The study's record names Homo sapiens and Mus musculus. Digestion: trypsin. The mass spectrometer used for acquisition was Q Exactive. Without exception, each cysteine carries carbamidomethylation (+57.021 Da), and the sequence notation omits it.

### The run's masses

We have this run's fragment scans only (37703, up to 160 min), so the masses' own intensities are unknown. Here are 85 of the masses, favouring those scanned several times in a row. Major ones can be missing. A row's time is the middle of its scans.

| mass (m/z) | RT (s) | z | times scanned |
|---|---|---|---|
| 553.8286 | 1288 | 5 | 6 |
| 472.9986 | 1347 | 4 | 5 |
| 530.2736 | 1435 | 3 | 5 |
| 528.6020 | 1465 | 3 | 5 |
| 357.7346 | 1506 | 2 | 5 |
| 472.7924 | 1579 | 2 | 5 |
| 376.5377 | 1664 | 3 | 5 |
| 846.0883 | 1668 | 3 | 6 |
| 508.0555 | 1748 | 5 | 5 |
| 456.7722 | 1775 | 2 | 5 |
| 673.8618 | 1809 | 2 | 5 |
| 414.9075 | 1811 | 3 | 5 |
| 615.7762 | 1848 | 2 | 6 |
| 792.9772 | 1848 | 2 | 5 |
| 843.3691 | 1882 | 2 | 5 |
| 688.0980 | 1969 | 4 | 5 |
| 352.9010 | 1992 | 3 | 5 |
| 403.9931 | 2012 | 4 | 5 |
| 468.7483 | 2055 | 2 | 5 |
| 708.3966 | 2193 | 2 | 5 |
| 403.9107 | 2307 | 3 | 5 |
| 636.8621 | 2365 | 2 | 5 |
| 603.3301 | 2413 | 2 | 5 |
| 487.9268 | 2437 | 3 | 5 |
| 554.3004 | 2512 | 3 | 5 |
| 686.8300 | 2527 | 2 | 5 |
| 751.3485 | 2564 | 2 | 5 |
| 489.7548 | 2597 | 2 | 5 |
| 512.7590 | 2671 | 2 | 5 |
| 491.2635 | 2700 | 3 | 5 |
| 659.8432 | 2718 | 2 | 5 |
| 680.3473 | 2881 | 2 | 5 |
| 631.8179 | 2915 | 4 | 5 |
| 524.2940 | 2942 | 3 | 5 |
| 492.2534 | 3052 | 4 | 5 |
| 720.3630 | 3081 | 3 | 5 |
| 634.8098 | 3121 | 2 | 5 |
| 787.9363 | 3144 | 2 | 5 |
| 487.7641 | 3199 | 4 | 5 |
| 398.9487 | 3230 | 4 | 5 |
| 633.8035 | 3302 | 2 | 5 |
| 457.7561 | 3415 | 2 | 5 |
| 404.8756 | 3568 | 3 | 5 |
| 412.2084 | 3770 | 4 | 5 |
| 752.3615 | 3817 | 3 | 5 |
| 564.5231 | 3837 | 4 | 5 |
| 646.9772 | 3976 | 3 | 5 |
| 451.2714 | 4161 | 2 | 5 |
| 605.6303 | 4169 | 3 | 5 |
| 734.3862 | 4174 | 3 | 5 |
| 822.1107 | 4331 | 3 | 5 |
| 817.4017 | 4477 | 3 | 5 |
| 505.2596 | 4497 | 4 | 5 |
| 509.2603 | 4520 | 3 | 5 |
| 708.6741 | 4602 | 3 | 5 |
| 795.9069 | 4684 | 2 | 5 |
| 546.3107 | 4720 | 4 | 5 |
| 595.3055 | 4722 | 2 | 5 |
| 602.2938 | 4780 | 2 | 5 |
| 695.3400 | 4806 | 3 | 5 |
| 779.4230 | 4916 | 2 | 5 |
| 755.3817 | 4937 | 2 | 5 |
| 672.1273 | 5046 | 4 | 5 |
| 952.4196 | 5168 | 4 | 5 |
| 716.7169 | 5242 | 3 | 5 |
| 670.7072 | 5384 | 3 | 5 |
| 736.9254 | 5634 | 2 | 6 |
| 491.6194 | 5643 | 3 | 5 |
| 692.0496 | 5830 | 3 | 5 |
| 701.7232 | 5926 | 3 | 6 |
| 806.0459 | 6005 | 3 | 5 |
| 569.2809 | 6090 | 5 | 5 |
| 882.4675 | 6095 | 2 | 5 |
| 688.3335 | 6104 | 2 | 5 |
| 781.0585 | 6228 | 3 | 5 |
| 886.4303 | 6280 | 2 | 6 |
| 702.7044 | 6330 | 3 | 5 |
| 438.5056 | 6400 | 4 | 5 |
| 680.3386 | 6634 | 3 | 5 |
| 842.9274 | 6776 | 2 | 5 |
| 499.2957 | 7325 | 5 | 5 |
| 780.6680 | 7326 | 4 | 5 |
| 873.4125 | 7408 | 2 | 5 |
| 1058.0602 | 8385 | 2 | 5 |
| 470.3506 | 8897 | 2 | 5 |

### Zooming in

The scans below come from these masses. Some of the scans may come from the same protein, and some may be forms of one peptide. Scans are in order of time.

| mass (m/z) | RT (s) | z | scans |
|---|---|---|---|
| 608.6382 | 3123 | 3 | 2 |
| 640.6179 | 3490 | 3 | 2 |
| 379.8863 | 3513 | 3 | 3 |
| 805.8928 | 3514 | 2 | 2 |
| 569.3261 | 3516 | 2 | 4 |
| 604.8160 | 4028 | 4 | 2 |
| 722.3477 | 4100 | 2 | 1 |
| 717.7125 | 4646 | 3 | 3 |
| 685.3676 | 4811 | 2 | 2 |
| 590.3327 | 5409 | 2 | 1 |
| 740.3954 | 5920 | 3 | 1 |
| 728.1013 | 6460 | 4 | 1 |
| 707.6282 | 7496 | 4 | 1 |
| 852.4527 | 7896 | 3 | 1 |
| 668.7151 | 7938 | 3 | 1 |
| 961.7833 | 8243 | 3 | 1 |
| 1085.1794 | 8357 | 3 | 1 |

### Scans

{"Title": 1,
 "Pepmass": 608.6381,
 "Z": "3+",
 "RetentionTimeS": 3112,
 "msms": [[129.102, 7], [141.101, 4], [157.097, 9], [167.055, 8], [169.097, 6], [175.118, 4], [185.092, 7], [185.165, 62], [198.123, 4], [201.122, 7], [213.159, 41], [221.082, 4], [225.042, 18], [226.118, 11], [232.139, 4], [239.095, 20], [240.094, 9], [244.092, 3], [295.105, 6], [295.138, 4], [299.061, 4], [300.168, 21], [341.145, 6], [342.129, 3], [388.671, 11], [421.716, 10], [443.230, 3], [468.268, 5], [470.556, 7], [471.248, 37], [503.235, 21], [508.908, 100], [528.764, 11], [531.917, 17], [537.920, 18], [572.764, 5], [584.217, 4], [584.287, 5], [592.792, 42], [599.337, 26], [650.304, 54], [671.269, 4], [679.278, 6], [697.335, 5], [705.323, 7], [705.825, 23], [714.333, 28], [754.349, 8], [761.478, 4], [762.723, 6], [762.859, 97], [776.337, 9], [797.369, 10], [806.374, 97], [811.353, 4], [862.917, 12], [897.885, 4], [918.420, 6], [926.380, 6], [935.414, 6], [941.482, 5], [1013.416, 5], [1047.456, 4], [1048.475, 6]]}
Top hit: VLSPQDQDVQDNPRGR
Confidence in the match: almost certain, 99%
Marked peaks:
y13+++: 508.908
y13++: 762.859
y14++: 806.374
a2: 185.165
y11++: 650.304
y10++: 592.792
b2: 213.159
y8++: 471.248
y12++: 714.333
y5: 599.337
y12-NH3++: 705.825
y5++: 300.168
y14+++: 537.920
y15++: 862.917
y9++: 528.764
int(PQ): 226.118
y14-H2O++: 797.369
y7++: 421.716
int(SP-CO): 157.097
y13-NH3++: 754.349
y12-H2O++: 705.323
int(SP): 185.092
int(LS): 201.122
int(PQD): 341.145
y8: 941.482
y4-NH3: 468.268
y6-NH3: 697.335
int(PQ-CO): 198.123
y1: 175.118
y2: 232.139
int(QD): 244.092

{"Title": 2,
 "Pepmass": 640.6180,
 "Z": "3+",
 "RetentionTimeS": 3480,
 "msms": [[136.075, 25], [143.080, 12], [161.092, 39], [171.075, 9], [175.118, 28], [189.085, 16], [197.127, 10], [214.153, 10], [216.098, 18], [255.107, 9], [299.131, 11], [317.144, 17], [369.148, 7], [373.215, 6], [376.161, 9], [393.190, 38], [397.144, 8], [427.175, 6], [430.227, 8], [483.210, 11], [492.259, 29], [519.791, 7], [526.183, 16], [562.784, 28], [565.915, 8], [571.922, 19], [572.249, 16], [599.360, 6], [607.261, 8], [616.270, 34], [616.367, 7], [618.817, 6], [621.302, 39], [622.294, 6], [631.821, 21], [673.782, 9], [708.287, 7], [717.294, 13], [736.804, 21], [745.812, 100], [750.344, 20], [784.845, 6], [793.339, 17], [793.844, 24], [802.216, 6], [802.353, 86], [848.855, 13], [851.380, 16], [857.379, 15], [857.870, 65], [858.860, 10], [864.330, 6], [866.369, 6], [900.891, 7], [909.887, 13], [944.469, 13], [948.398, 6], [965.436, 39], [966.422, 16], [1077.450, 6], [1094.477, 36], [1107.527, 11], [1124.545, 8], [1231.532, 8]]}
Top hit: TSQLGSDHENTEEVSMR
Confidence in the match: almost certain, 99%
Marked peaks:
y13++: 745.812
y14++: 802.353
y15-NH3++: 857.870
y5: 621.302
y8: 965.436
a2: 161.092
y3: 393.190
y9: 1094.477
y10++: 616.270
y4: 492.259
y1: 175.118
y14-NH3++: 793.844
y13-H2O++: 736.804
y6: 750.344
int(SQ): 216.098
b3: 317.144
y14-H2O++: 793.339
b2: 189.085
y7: 851.380
y15-H2O++: 857.379
y16++: 909.887
y12++: 717.294
b3-H2O: 299.131
y11++: 673.782
b2-H2O: 171.075
y3-NH3: 376.161
y10-H2O++: 607.261
int(GSDH): 397.144
b4: 430.227
y10: 1231.532
y12-H2O++: 708.287
y16-H2O++: 900.891
y8-NH3: 948.398
y9-NH3: 1077.450
y15++: 866.369

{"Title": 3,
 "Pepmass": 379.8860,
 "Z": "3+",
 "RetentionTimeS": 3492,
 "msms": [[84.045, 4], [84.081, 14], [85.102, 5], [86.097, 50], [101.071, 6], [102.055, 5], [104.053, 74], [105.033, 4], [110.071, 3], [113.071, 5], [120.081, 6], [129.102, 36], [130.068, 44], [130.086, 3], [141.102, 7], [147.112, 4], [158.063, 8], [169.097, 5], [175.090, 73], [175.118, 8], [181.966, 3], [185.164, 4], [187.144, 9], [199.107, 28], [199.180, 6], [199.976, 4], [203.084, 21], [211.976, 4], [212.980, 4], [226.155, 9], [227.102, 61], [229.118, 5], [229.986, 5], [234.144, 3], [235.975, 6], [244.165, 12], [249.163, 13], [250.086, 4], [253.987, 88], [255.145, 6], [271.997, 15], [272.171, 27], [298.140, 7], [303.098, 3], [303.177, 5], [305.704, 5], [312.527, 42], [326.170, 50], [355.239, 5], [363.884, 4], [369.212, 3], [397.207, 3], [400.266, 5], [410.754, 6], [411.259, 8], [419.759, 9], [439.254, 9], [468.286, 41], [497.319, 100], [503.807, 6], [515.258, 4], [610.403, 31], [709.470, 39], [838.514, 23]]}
Top hit: MAPEVLPKPR
Confidence in the match: almost certain, 99%
Marked peaks:
y4: 497.319
immonium M: 104.053
a2: 175.090
int(PE): 227.102
int(PEV): 326.170
immonium L/I: 86.097
y8+++: 312.527
y8++: 468.286
y6: 709.470
y5: 610.403
int(PE-CO): 199.107
y2: 272.171
y7: 838.514
b2: 203.084
immonium K-NH3: 84.081
y4++: 249.163
int(PK): 226.155
int(PEVL): 439.254
y7++: 419.759
y1: 175.118
int(APE): 298.140
int(AP-CO): 141.102
y7-H2O++: 410.754
y9++: 503.807
y2-NH3: 255.145
int(EV): 229.118
int(AP): 169.097
y5++: 305.704
y3: 400.266
immonium E: 102.055
y6++: 355.239
immonium E-H2O: 84.045
int(APEV): 397.207

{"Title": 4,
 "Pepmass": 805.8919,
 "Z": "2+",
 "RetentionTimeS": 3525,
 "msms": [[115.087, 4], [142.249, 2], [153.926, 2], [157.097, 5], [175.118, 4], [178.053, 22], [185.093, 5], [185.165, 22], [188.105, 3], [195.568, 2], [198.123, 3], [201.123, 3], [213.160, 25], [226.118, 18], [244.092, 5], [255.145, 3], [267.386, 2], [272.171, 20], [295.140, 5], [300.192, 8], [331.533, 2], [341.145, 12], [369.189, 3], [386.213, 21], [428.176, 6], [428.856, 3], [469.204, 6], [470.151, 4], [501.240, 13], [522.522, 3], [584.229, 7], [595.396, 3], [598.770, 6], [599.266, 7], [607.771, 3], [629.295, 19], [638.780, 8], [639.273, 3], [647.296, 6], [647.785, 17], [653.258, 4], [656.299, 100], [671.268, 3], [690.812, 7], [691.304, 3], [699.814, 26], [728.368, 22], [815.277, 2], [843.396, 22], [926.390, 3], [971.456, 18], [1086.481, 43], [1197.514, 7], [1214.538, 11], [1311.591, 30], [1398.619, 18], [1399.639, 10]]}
Relative to scan 1, this peptide measures about 213.12 Da lighter. The peaks in common include scan 1's b2 and y1. Moved by the same mass, divided by the ion's charge: that scan's y5 to 386.213 (y3 here), y8 to 728.368 (y6 here), y12++ to 607.771 (y10++ here), y13++ to 656.299 (y11++ here), y14++ to 699.814 (y12++ here).
Top hit: VLSPQDQDVQDNPR
Confidence in the match: almost certain, 99%
Marked peaks:
y11++: 656.299
y9: 1086.481
y11: 1311.591
y12++: 699.814
b2: 213.160
y6: 728.368
a2: 185.165
y7: 843.396
y3: 386.213
y2: 272.171
y5: 629.295
y8: 971.456
int(PQ): 226.118
y12: 1398.619
y11-NH3++: 647.785
y4: 501.240
int(PQD): 341.145
y10: 1214.538
b3: 300.192
y10-NH3: 1197.514
y10-NH3++: 599.266
y12-H2O++: 690.812
int(PQDQD): 584.229
int(SPQD): 428.176
y10-H2O++: 598.770
y11-H2O++: 647.296
int(PQDQ): 469.204
int(QD): 244.092
int(SP-CO): 157.097
int(SP): 185.093
y1: 175.118
y2-NH3: 255.145
y10++: 607.771
y12-NH3++: 691.304
int(LS): 201.123
int(PQ-CO): 198.123
y3-NH3: 369.189

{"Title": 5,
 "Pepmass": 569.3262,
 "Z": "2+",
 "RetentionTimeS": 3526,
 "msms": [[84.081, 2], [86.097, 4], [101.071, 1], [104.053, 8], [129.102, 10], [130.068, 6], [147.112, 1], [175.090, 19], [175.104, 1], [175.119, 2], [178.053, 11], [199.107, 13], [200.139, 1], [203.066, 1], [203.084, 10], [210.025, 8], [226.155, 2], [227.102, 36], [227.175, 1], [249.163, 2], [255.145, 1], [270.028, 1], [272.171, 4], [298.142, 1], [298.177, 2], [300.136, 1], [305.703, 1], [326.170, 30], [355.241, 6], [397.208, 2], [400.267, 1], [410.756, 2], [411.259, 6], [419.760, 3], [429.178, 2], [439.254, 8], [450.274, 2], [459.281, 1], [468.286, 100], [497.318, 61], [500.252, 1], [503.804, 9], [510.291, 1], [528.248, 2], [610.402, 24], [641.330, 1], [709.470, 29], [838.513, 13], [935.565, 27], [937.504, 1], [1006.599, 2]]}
The same neutral mass as scan 3, at another charge. Shared peaks include scan 3's y5, y5++, y6, y6++, y7, y7++, y8++ and y9++.
Top hit: MAPEVLPKPR
Confidence in the match: almost certain, 99%
Marked peaks:
y8++: 468.286
y4: 497.318
int(PE): 227.102
int(PEV): 326.170
y6: 709.470
y8: 935.565
y5: 610.402
a2: 175.090
y7: 838.513
int(PE-CO): 199.107
b2: 203.084
y9++: 503.804
int(PEVL): 439.254
immonium M: 104.053
y6++: 355.241
y2: 272.171
immonium L/I: 86.097
y7++: 419.760
immonium K-NH3: 84.081
y9: 1006.599
b5: 528.248
int(PK): 226.155
y1: 175.119
y7-H2O++: 410.756
b4: 429.178
int(APEV): 397.208
y3: 400.267
int(APE): 298.142
y8-H2O++: 459.281
y2-NH3: 255.145
b3: 300.136
a5: 500.252
b6: 641.330
y5++: 305.703

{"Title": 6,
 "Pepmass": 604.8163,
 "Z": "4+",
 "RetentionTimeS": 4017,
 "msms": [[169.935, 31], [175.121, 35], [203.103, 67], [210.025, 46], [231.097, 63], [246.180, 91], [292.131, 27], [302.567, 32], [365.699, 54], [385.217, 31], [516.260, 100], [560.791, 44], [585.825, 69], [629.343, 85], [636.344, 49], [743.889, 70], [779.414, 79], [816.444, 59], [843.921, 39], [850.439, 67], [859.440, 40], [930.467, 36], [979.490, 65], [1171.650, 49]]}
Top hit: IRDMITEASQTPKEPTKEDVK
Confidence in the match: almost certain, 99%
Marked peaks:
b4: 516.260
y2: 246.180
b5: 629.343
y14++: 779.414
y13++: 743.889
y10++: 585.825
int(TE-CO): 203.103
int(TE): 231.097
y7: 816.444
b6++: 365.699
y11++: 636.344
b7: 859.440
y15++: 843.921
b8: 930.467
b3: 385.217

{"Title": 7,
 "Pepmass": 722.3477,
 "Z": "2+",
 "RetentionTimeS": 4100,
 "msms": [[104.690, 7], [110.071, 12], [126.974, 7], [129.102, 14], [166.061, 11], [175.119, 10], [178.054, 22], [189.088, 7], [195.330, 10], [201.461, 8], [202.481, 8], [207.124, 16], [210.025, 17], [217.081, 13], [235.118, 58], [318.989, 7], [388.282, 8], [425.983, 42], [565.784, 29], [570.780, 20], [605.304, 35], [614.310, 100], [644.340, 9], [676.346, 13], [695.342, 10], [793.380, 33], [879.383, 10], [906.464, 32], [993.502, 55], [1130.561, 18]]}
Top hit: SEPHSLSSEALMR
Confidence in the match: almost certain, 99%
Marked peaks:
y11++: 614.310
int(PH): 235.118
y9: 993.502
y11-H2O++: 605.304
y7: 793.380
y8: 906.464
y10++: 565.784
y10: 1130.561
int(PH-CO): 207.124
b2: 217.081
immonium H: 110.071
y1: 175.119
a2: 189.088

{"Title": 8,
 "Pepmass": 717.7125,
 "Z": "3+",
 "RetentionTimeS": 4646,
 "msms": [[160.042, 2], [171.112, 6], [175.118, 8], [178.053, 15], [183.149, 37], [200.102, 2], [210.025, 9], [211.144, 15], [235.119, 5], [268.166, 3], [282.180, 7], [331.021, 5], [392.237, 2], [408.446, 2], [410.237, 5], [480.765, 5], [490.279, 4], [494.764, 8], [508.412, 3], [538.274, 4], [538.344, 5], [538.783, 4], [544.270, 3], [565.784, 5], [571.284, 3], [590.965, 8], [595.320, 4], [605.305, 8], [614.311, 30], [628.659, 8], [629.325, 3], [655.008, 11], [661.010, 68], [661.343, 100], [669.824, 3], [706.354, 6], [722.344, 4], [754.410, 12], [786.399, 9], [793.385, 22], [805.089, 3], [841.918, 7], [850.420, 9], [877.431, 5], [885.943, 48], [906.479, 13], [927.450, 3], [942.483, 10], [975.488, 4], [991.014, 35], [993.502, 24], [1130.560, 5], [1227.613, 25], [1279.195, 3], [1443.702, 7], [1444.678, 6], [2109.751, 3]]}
Relative to scan 7, this peptide measures about 707.43 Da heavier. Recurring here: that scan's y1, y7, y9, y10, y10++ and y11++.
Top hit: AVPIAQKSEPHSLSSEALMR
Confidence in the match: almost certain, 99%
Marked peaks:
y18+++ M+1: 661.343
y18+++: 661.010
y16++: 885.943
int(PI-CO): 183.149
y18++: 991.014
y11++: 614.311
y11: 1227.613
y9: 993.502
y7: 793.385
int(PI): 211.144
y17++: 942.483
y14++: 786.399
y15++: 850.420
y1: 175.118
y11-H2O++: 605.305
y17+++: 628.659
y15-NH3++: 841.918
int(PIA): 282.180
y6: 706.354
b2: 171.112
int(PH): 235.119
y10: 1130.560
y16-NH3++: 877.431
y10++: 565.784
int(PIAQ): 410.237
y13++: 722.344
y4: 490.279
y9-H2O: 975.488
b3: 268.166
y12-H2O++: 669.824
int(AQ): 200.102

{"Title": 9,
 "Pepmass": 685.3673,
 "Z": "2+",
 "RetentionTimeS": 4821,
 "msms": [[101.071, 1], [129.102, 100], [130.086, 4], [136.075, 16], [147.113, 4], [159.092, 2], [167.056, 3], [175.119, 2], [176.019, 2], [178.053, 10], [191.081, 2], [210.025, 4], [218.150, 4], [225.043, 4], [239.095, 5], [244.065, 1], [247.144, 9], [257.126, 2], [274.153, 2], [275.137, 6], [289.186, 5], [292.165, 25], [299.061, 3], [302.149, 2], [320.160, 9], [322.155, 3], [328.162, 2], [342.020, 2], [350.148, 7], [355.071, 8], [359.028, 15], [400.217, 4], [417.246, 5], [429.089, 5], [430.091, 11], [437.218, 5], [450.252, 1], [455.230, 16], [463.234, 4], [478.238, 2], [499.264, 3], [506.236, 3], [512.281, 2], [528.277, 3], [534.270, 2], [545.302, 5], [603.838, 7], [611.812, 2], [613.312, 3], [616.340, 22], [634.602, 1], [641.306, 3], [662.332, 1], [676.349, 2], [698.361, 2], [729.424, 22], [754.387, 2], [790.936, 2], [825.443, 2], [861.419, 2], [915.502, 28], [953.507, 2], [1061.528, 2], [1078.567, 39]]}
Top hit: YKYWLAQQAAK
Confidence in the match: almost certain, 99%
Marked peaks:
y1-H2O: 129.102
y9: 1078.567
y8: 915.502
b2: 292.165
y7: 729.424
y6: 616.340
b3: 455.230
immonium Y: 136.075
y10++: 603.838
int(YW): 350.148
b2-NH3: 275.137
y5: 545.302
y4: 417.246
b3-H2O: 437.218
y3: 289.186
y1: 147.113
y1-NH3: 130.086
int(YWL): 463.234
y2: 218.150
y4-NH3: 400.217
int(WLAQ): 499.264
b4: 641.306
y5-NH3: 528.277
int(YW-CO): 322.155
a4: 613.312
b2-H2O: 274.153
int(QQ): 257.126
immonium W: 159.092
int(YWLA): 534.270
int(AQQ): 328.162
b5: 754.387
immonium Q: 101.071

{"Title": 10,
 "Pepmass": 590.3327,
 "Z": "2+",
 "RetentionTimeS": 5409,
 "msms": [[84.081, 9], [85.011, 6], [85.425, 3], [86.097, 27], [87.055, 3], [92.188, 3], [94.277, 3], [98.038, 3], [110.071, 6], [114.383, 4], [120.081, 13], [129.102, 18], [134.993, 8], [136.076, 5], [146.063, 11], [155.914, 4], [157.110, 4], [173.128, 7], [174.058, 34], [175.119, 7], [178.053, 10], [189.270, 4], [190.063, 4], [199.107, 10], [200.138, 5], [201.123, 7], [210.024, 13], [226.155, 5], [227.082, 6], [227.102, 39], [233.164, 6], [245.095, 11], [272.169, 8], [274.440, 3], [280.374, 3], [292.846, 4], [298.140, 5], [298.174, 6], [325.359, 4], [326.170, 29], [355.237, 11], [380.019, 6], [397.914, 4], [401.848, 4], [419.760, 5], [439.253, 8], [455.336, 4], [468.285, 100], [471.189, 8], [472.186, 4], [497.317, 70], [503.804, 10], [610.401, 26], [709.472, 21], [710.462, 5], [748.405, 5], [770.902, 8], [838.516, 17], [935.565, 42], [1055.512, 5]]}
Compared with scan 5, this peptide measures about 42.01 Da heavier. Recurring here: scan 5's y5, y6, y6++, y7, y7++, y8, y8++ and y9++. Moved by the same mass: scan 5's b2 to 245.095, b4 to 471.189.
Top hit: [+42.0106]-MAPEVLPKPR
Confidence in the match: almost certain, 99%
Marked peaks:
y8++: 468.285
y4: 497.317
y8: 935.565
int(PE): 227.102
b1: 174.058
int(PEV): 326.170
immonium L/I: 86.097
y5: 610.401
y6: 709.472
y7: 838.516
y6++: 355.237
a1: 146.063
b2: 245.095
int(PE-CO): 199.107
y9++: 503.804
immonium K-NH3: 84.081
b4: 471.189
int(PEVL): 439.253
y2: 272.169
y1: 175.119
b2-H2O: 227.082
int(APE): 298.140
y7++: 419.760
int(PK): 226.155

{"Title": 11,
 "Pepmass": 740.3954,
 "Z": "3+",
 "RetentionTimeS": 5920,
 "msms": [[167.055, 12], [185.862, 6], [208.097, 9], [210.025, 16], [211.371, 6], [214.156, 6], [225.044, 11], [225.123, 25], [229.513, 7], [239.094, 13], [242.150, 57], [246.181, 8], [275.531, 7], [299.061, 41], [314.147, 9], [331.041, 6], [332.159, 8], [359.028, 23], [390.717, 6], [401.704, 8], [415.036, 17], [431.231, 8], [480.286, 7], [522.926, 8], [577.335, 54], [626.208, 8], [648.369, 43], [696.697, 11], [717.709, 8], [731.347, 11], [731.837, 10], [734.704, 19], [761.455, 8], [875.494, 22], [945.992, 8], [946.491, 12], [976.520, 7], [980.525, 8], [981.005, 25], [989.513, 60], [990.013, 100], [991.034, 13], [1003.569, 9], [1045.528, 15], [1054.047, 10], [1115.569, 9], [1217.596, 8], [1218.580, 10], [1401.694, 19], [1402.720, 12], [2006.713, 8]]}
Top hit: LQSTSERLAETQNIAPSFVK
Confidence in the match: almost certain, 99%
Marked peaks:
y18++ M+1: 990.013
y18++: 989.513
b2: 242.150
y5: 577.335
y6: 648.369
b2-NH3: 225.123
y18-NH3++: 981.005
y8: 875.494
y17++ M+1: 946.491
b10: 1115.569
int(PSF-H2O): 314.147
y9: 1003.569
y7: 761.455
int(PSFV): 431.231
y2: 246.181
y17++: 945.992
b7++: 401.704
int(PSF): 332.159
y4: 480.286
a2: 214.156

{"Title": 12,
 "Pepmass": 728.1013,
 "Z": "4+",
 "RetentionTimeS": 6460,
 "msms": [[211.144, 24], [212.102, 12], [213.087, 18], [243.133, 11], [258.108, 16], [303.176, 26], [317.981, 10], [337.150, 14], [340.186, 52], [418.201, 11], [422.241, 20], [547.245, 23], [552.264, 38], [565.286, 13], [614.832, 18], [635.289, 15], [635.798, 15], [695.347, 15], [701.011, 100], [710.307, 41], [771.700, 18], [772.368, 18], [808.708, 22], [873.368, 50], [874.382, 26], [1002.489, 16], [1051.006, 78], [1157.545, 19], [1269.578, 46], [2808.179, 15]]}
Top hit: EGAPIEPDPPVSHWKPEAVYYEDGAR
Confidence in the match: highly likely, 90%
Marked peaks:
y18+++: 701.011
y18++: 1051.006
int(PIE): 340.186
y7: 873.368
y11: 1269.578
y6: 710.307
int(PIEPD): 552.264
y3: 303.176
int(PI): 211.144
y5: 547.245
y20+++: 771.700
int(PD): 213.087
y17++: 1002.489
b3: 258.108
y11++: 635.289
b4-H2O: 337.150
y4: 418.201
int(IE): 243.133

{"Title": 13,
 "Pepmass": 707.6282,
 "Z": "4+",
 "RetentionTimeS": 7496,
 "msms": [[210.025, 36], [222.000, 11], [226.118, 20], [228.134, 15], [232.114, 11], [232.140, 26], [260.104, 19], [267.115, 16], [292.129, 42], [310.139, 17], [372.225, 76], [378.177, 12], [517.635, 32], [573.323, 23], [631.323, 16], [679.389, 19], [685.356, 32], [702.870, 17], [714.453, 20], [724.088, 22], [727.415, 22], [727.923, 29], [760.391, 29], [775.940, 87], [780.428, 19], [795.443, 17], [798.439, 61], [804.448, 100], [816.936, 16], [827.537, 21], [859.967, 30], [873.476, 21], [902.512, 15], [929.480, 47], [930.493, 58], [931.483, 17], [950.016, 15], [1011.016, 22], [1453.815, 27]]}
Top hit: GSKSPDLLMYQGPPDTAEIIKTLPQK
Confidence in the match: highly likely, 90%
Marked peaks:
y15++: 804.448
y14++: 775.940
y3: 372.225
b8: 798.439
b9: 929.480
int(YQ): 292.129
y14+++: 517.635
b7: 685.356
y16-NH3++: 859.967
y13++ M+1: 727.923
y13: 1453.815
y13++: 727.415
y7: 827.537
int(PQ): 226.118
y6: 714.453
b8-H2O: 780.428
y15-H2O++: 795.443
int(PPD): 310.139
y17++: 950.016

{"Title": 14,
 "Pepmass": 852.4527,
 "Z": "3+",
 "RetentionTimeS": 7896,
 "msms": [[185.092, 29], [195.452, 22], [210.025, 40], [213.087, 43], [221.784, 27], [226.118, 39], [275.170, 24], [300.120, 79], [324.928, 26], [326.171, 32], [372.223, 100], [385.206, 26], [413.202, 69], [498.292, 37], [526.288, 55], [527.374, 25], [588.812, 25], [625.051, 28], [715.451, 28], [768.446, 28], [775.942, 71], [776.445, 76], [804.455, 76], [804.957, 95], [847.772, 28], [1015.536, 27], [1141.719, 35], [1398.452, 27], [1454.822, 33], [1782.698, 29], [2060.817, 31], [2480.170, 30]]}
Compared with scan 13, this peptide measures about 272.15 Da lighter. Shared peaks include that scan's y3, y14++ and y15++. Shifted by that mass: scan 13's b7 to 413.202 (b4 here), b8 to 526.288 (b5 here).
Top hit: SPDLLMYQGPPDTAEIIKTLPQK
Confidence in the match: highly likely, 90%
Marked peaks:
y3: 372.223
y15++ M+1: 804.957
b3: 300.120
y15++: 804.455
y14++ M+1: 776.445
y14++: 775.942
b4: 413.202
b5: 526.288
a5: 498.292
int(PDL): 326.171
b2: 185.092
y18++: 1015.536
a4: 385.206
y2: 275.170

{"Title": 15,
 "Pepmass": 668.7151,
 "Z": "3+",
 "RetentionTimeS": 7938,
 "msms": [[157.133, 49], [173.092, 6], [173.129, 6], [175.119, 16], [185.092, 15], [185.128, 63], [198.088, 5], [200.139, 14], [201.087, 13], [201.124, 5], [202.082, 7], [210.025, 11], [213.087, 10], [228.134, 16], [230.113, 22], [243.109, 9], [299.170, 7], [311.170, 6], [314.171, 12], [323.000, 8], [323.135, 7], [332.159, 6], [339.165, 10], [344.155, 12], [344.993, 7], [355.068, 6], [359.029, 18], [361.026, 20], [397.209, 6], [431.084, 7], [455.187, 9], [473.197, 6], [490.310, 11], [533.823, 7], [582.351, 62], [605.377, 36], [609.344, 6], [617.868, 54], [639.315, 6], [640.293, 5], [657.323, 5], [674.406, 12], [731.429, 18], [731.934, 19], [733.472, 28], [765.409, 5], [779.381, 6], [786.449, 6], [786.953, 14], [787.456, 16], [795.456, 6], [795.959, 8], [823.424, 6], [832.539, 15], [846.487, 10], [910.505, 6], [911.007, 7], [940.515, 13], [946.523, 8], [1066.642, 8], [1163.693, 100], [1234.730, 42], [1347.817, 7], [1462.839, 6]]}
Top hit: LAETQNIAPSFVKGFLLR
Confidence in the match: almost certain, 99%
Marked peaks:
y10: 1163.693
b2: 185.128
y10++: 582.351
y11++: 617.868
a2: 157.133
y11: 1234.730
y5: 605.377
y6: 733.472
int(TQ): 230.113
y13++ M+1: 731.934
y13++: 731.429
y14-NH3++ M+1: 787.456
int(NI): 228.134
y1: 175.119
int(PS): 185.092
y7: 832.539
int(NI-CO): 200.139
y14-NH3++: 786.953
int(AE): 201.087
int(TQN): 344.155
y12++: 674.406
b3: 314.171
y8++: 490.310
int(QN): 243.109
y14++ M+1: 795.959
y9: 1066.642
int(NIA): 299.170
y9++: 533.823
y12: 1347.817
y16++ M+1: 911.007
int(ETQN): 473.197
int(PSF): 332.159
y14++: 795.456
y14-H2O++: 786.449
b4-H2O: 397.209
b6-H2O: 639.315
int(AE-CO): 173.092
y16++: 910.505
b8-H2O: 823.424
b6-NH3: 640.293
b6: 657.323

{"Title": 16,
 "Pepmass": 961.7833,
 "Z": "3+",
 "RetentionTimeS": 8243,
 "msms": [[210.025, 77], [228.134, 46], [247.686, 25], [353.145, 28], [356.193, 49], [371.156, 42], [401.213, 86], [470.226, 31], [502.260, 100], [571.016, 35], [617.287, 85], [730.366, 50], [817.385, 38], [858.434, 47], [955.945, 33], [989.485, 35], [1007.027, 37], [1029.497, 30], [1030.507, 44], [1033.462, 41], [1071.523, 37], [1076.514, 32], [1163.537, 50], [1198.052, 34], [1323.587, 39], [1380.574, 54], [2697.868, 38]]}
Top hit: AGVQPGTFDGVLMDLGCSSMQLDTPER as its M+2 isotope
Confidence in the match: almost certain, 99%
Marked peaks:
y4: 502.260
y3: 401.213
y5: 617.287
y12: 1380.574
y10: 1163.537
y6: 730.366
b4: 356.193
y7: 858.434
b3: 228.134
b11 M+1: 1030.507
y11: 1323.587
y8: 989.485
y9: 1076.514
b11: 1029.497

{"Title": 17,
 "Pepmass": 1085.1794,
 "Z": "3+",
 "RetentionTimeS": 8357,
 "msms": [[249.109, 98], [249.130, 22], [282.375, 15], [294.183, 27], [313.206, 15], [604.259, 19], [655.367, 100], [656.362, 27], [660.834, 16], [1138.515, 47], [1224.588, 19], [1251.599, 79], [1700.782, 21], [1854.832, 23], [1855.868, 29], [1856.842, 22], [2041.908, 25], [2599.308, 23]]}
Top hit: TWRSEYDSLLPDVYEWPESASSPPVITE
Confidence in the match: about even, 60%
Could also be: none of these (about even, 40%)
Marked peaks:
y6: 655.367
y2: 249.109
b10: 1251.599
b9: 1138.515
int(PPV): 294.183
b15: 1854.832
int(PDVYE): 604.259

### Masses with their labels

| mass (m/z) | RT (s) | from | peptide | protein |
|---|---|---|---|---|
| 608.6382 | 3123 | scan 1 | VLSPQDQDVQDNPRGR | METTL15 |
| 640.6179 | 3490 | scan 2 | TSQLGSDHENTEEVSMR | METTL15 |
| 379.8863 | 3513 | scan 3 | MAPEVLPKPR | COX6C |
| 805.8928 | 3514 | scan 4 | VLSPQDQDVQDNPR | METTL15 |
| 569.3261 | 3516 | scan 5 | MAPEVLPKPR | COX6C |
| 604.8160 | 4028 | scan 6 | IRDMITEASQTPKEPTKEDVK | MRPL58 |
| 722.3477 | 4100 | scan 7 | SEPHSLSSEALMR | DIABLO |
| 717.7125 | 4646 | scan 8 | AVPIAQKSEPHSLSSEALMR | DIABLO |
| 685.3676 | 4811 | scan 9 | YKYWLAQQAAK | MRPL9 |
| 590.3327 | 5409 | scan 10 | [+42.0106]-MAPEVLPKPR | COX6C |
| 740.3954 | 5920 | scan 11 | LQSTSERLAETQNIAPSFVK | YME1L1 |
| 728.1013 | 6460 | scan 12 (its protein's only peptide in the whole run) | EGAPIEPDPPVSHWKPEAVYYEDGAR | Pgam5 (rests on one peptide) |
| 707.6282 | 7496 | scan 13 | GSKSPDLLMYQGPPDTAEIIKTLPQK | KGD4 |
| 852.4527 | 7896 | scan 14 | SPDLLMYQGPPDTAEIIKTLPQK | KGD4 |
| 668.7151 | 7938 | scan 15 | LAETQNIAPSFVKGFLLR | YME1L1 |
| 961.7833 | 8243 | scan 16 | AGVQPGTFDGVLMDLGCSSMQLDTPER as its M+2 isotope | METTL15 (or a close relative) |
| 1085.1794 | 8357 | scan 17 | TWRSEYDSLLPDVYEWPESASSPPVITE (uncertain) | ME2, if the peptide is right |

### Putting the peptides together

- Scans 1, 2, 4 and 16: 4 peptides of 12S rRNA N(4)-cytidine methyltransferase METTL15 (METTL15, A6NJ78). These scans cover residues 156-182, 353-369 and 382-397 of its 407 residues. 1 of the peptides could also come from a close relative.
- Scans 7 and 8: 2 peptides of Diablo IAP-binding mitochondrial protein (DIABLO, Q9NR28). These scans cover residues 56-75 of its 239 residues.
- Scans 11 and 15: 2 peptides of ATP-dependent zinc metalloprotease YME1L1 (YME1L1, Q96TA2). These scans cover residues 218-242 of its 773 residues.
- Scans 13 and 14: 2 peptides of Alpha-ketoglutarate dehydrogenase component 4 (KGD4, P82909). These scans cover residues 58-83 of its 103 residues.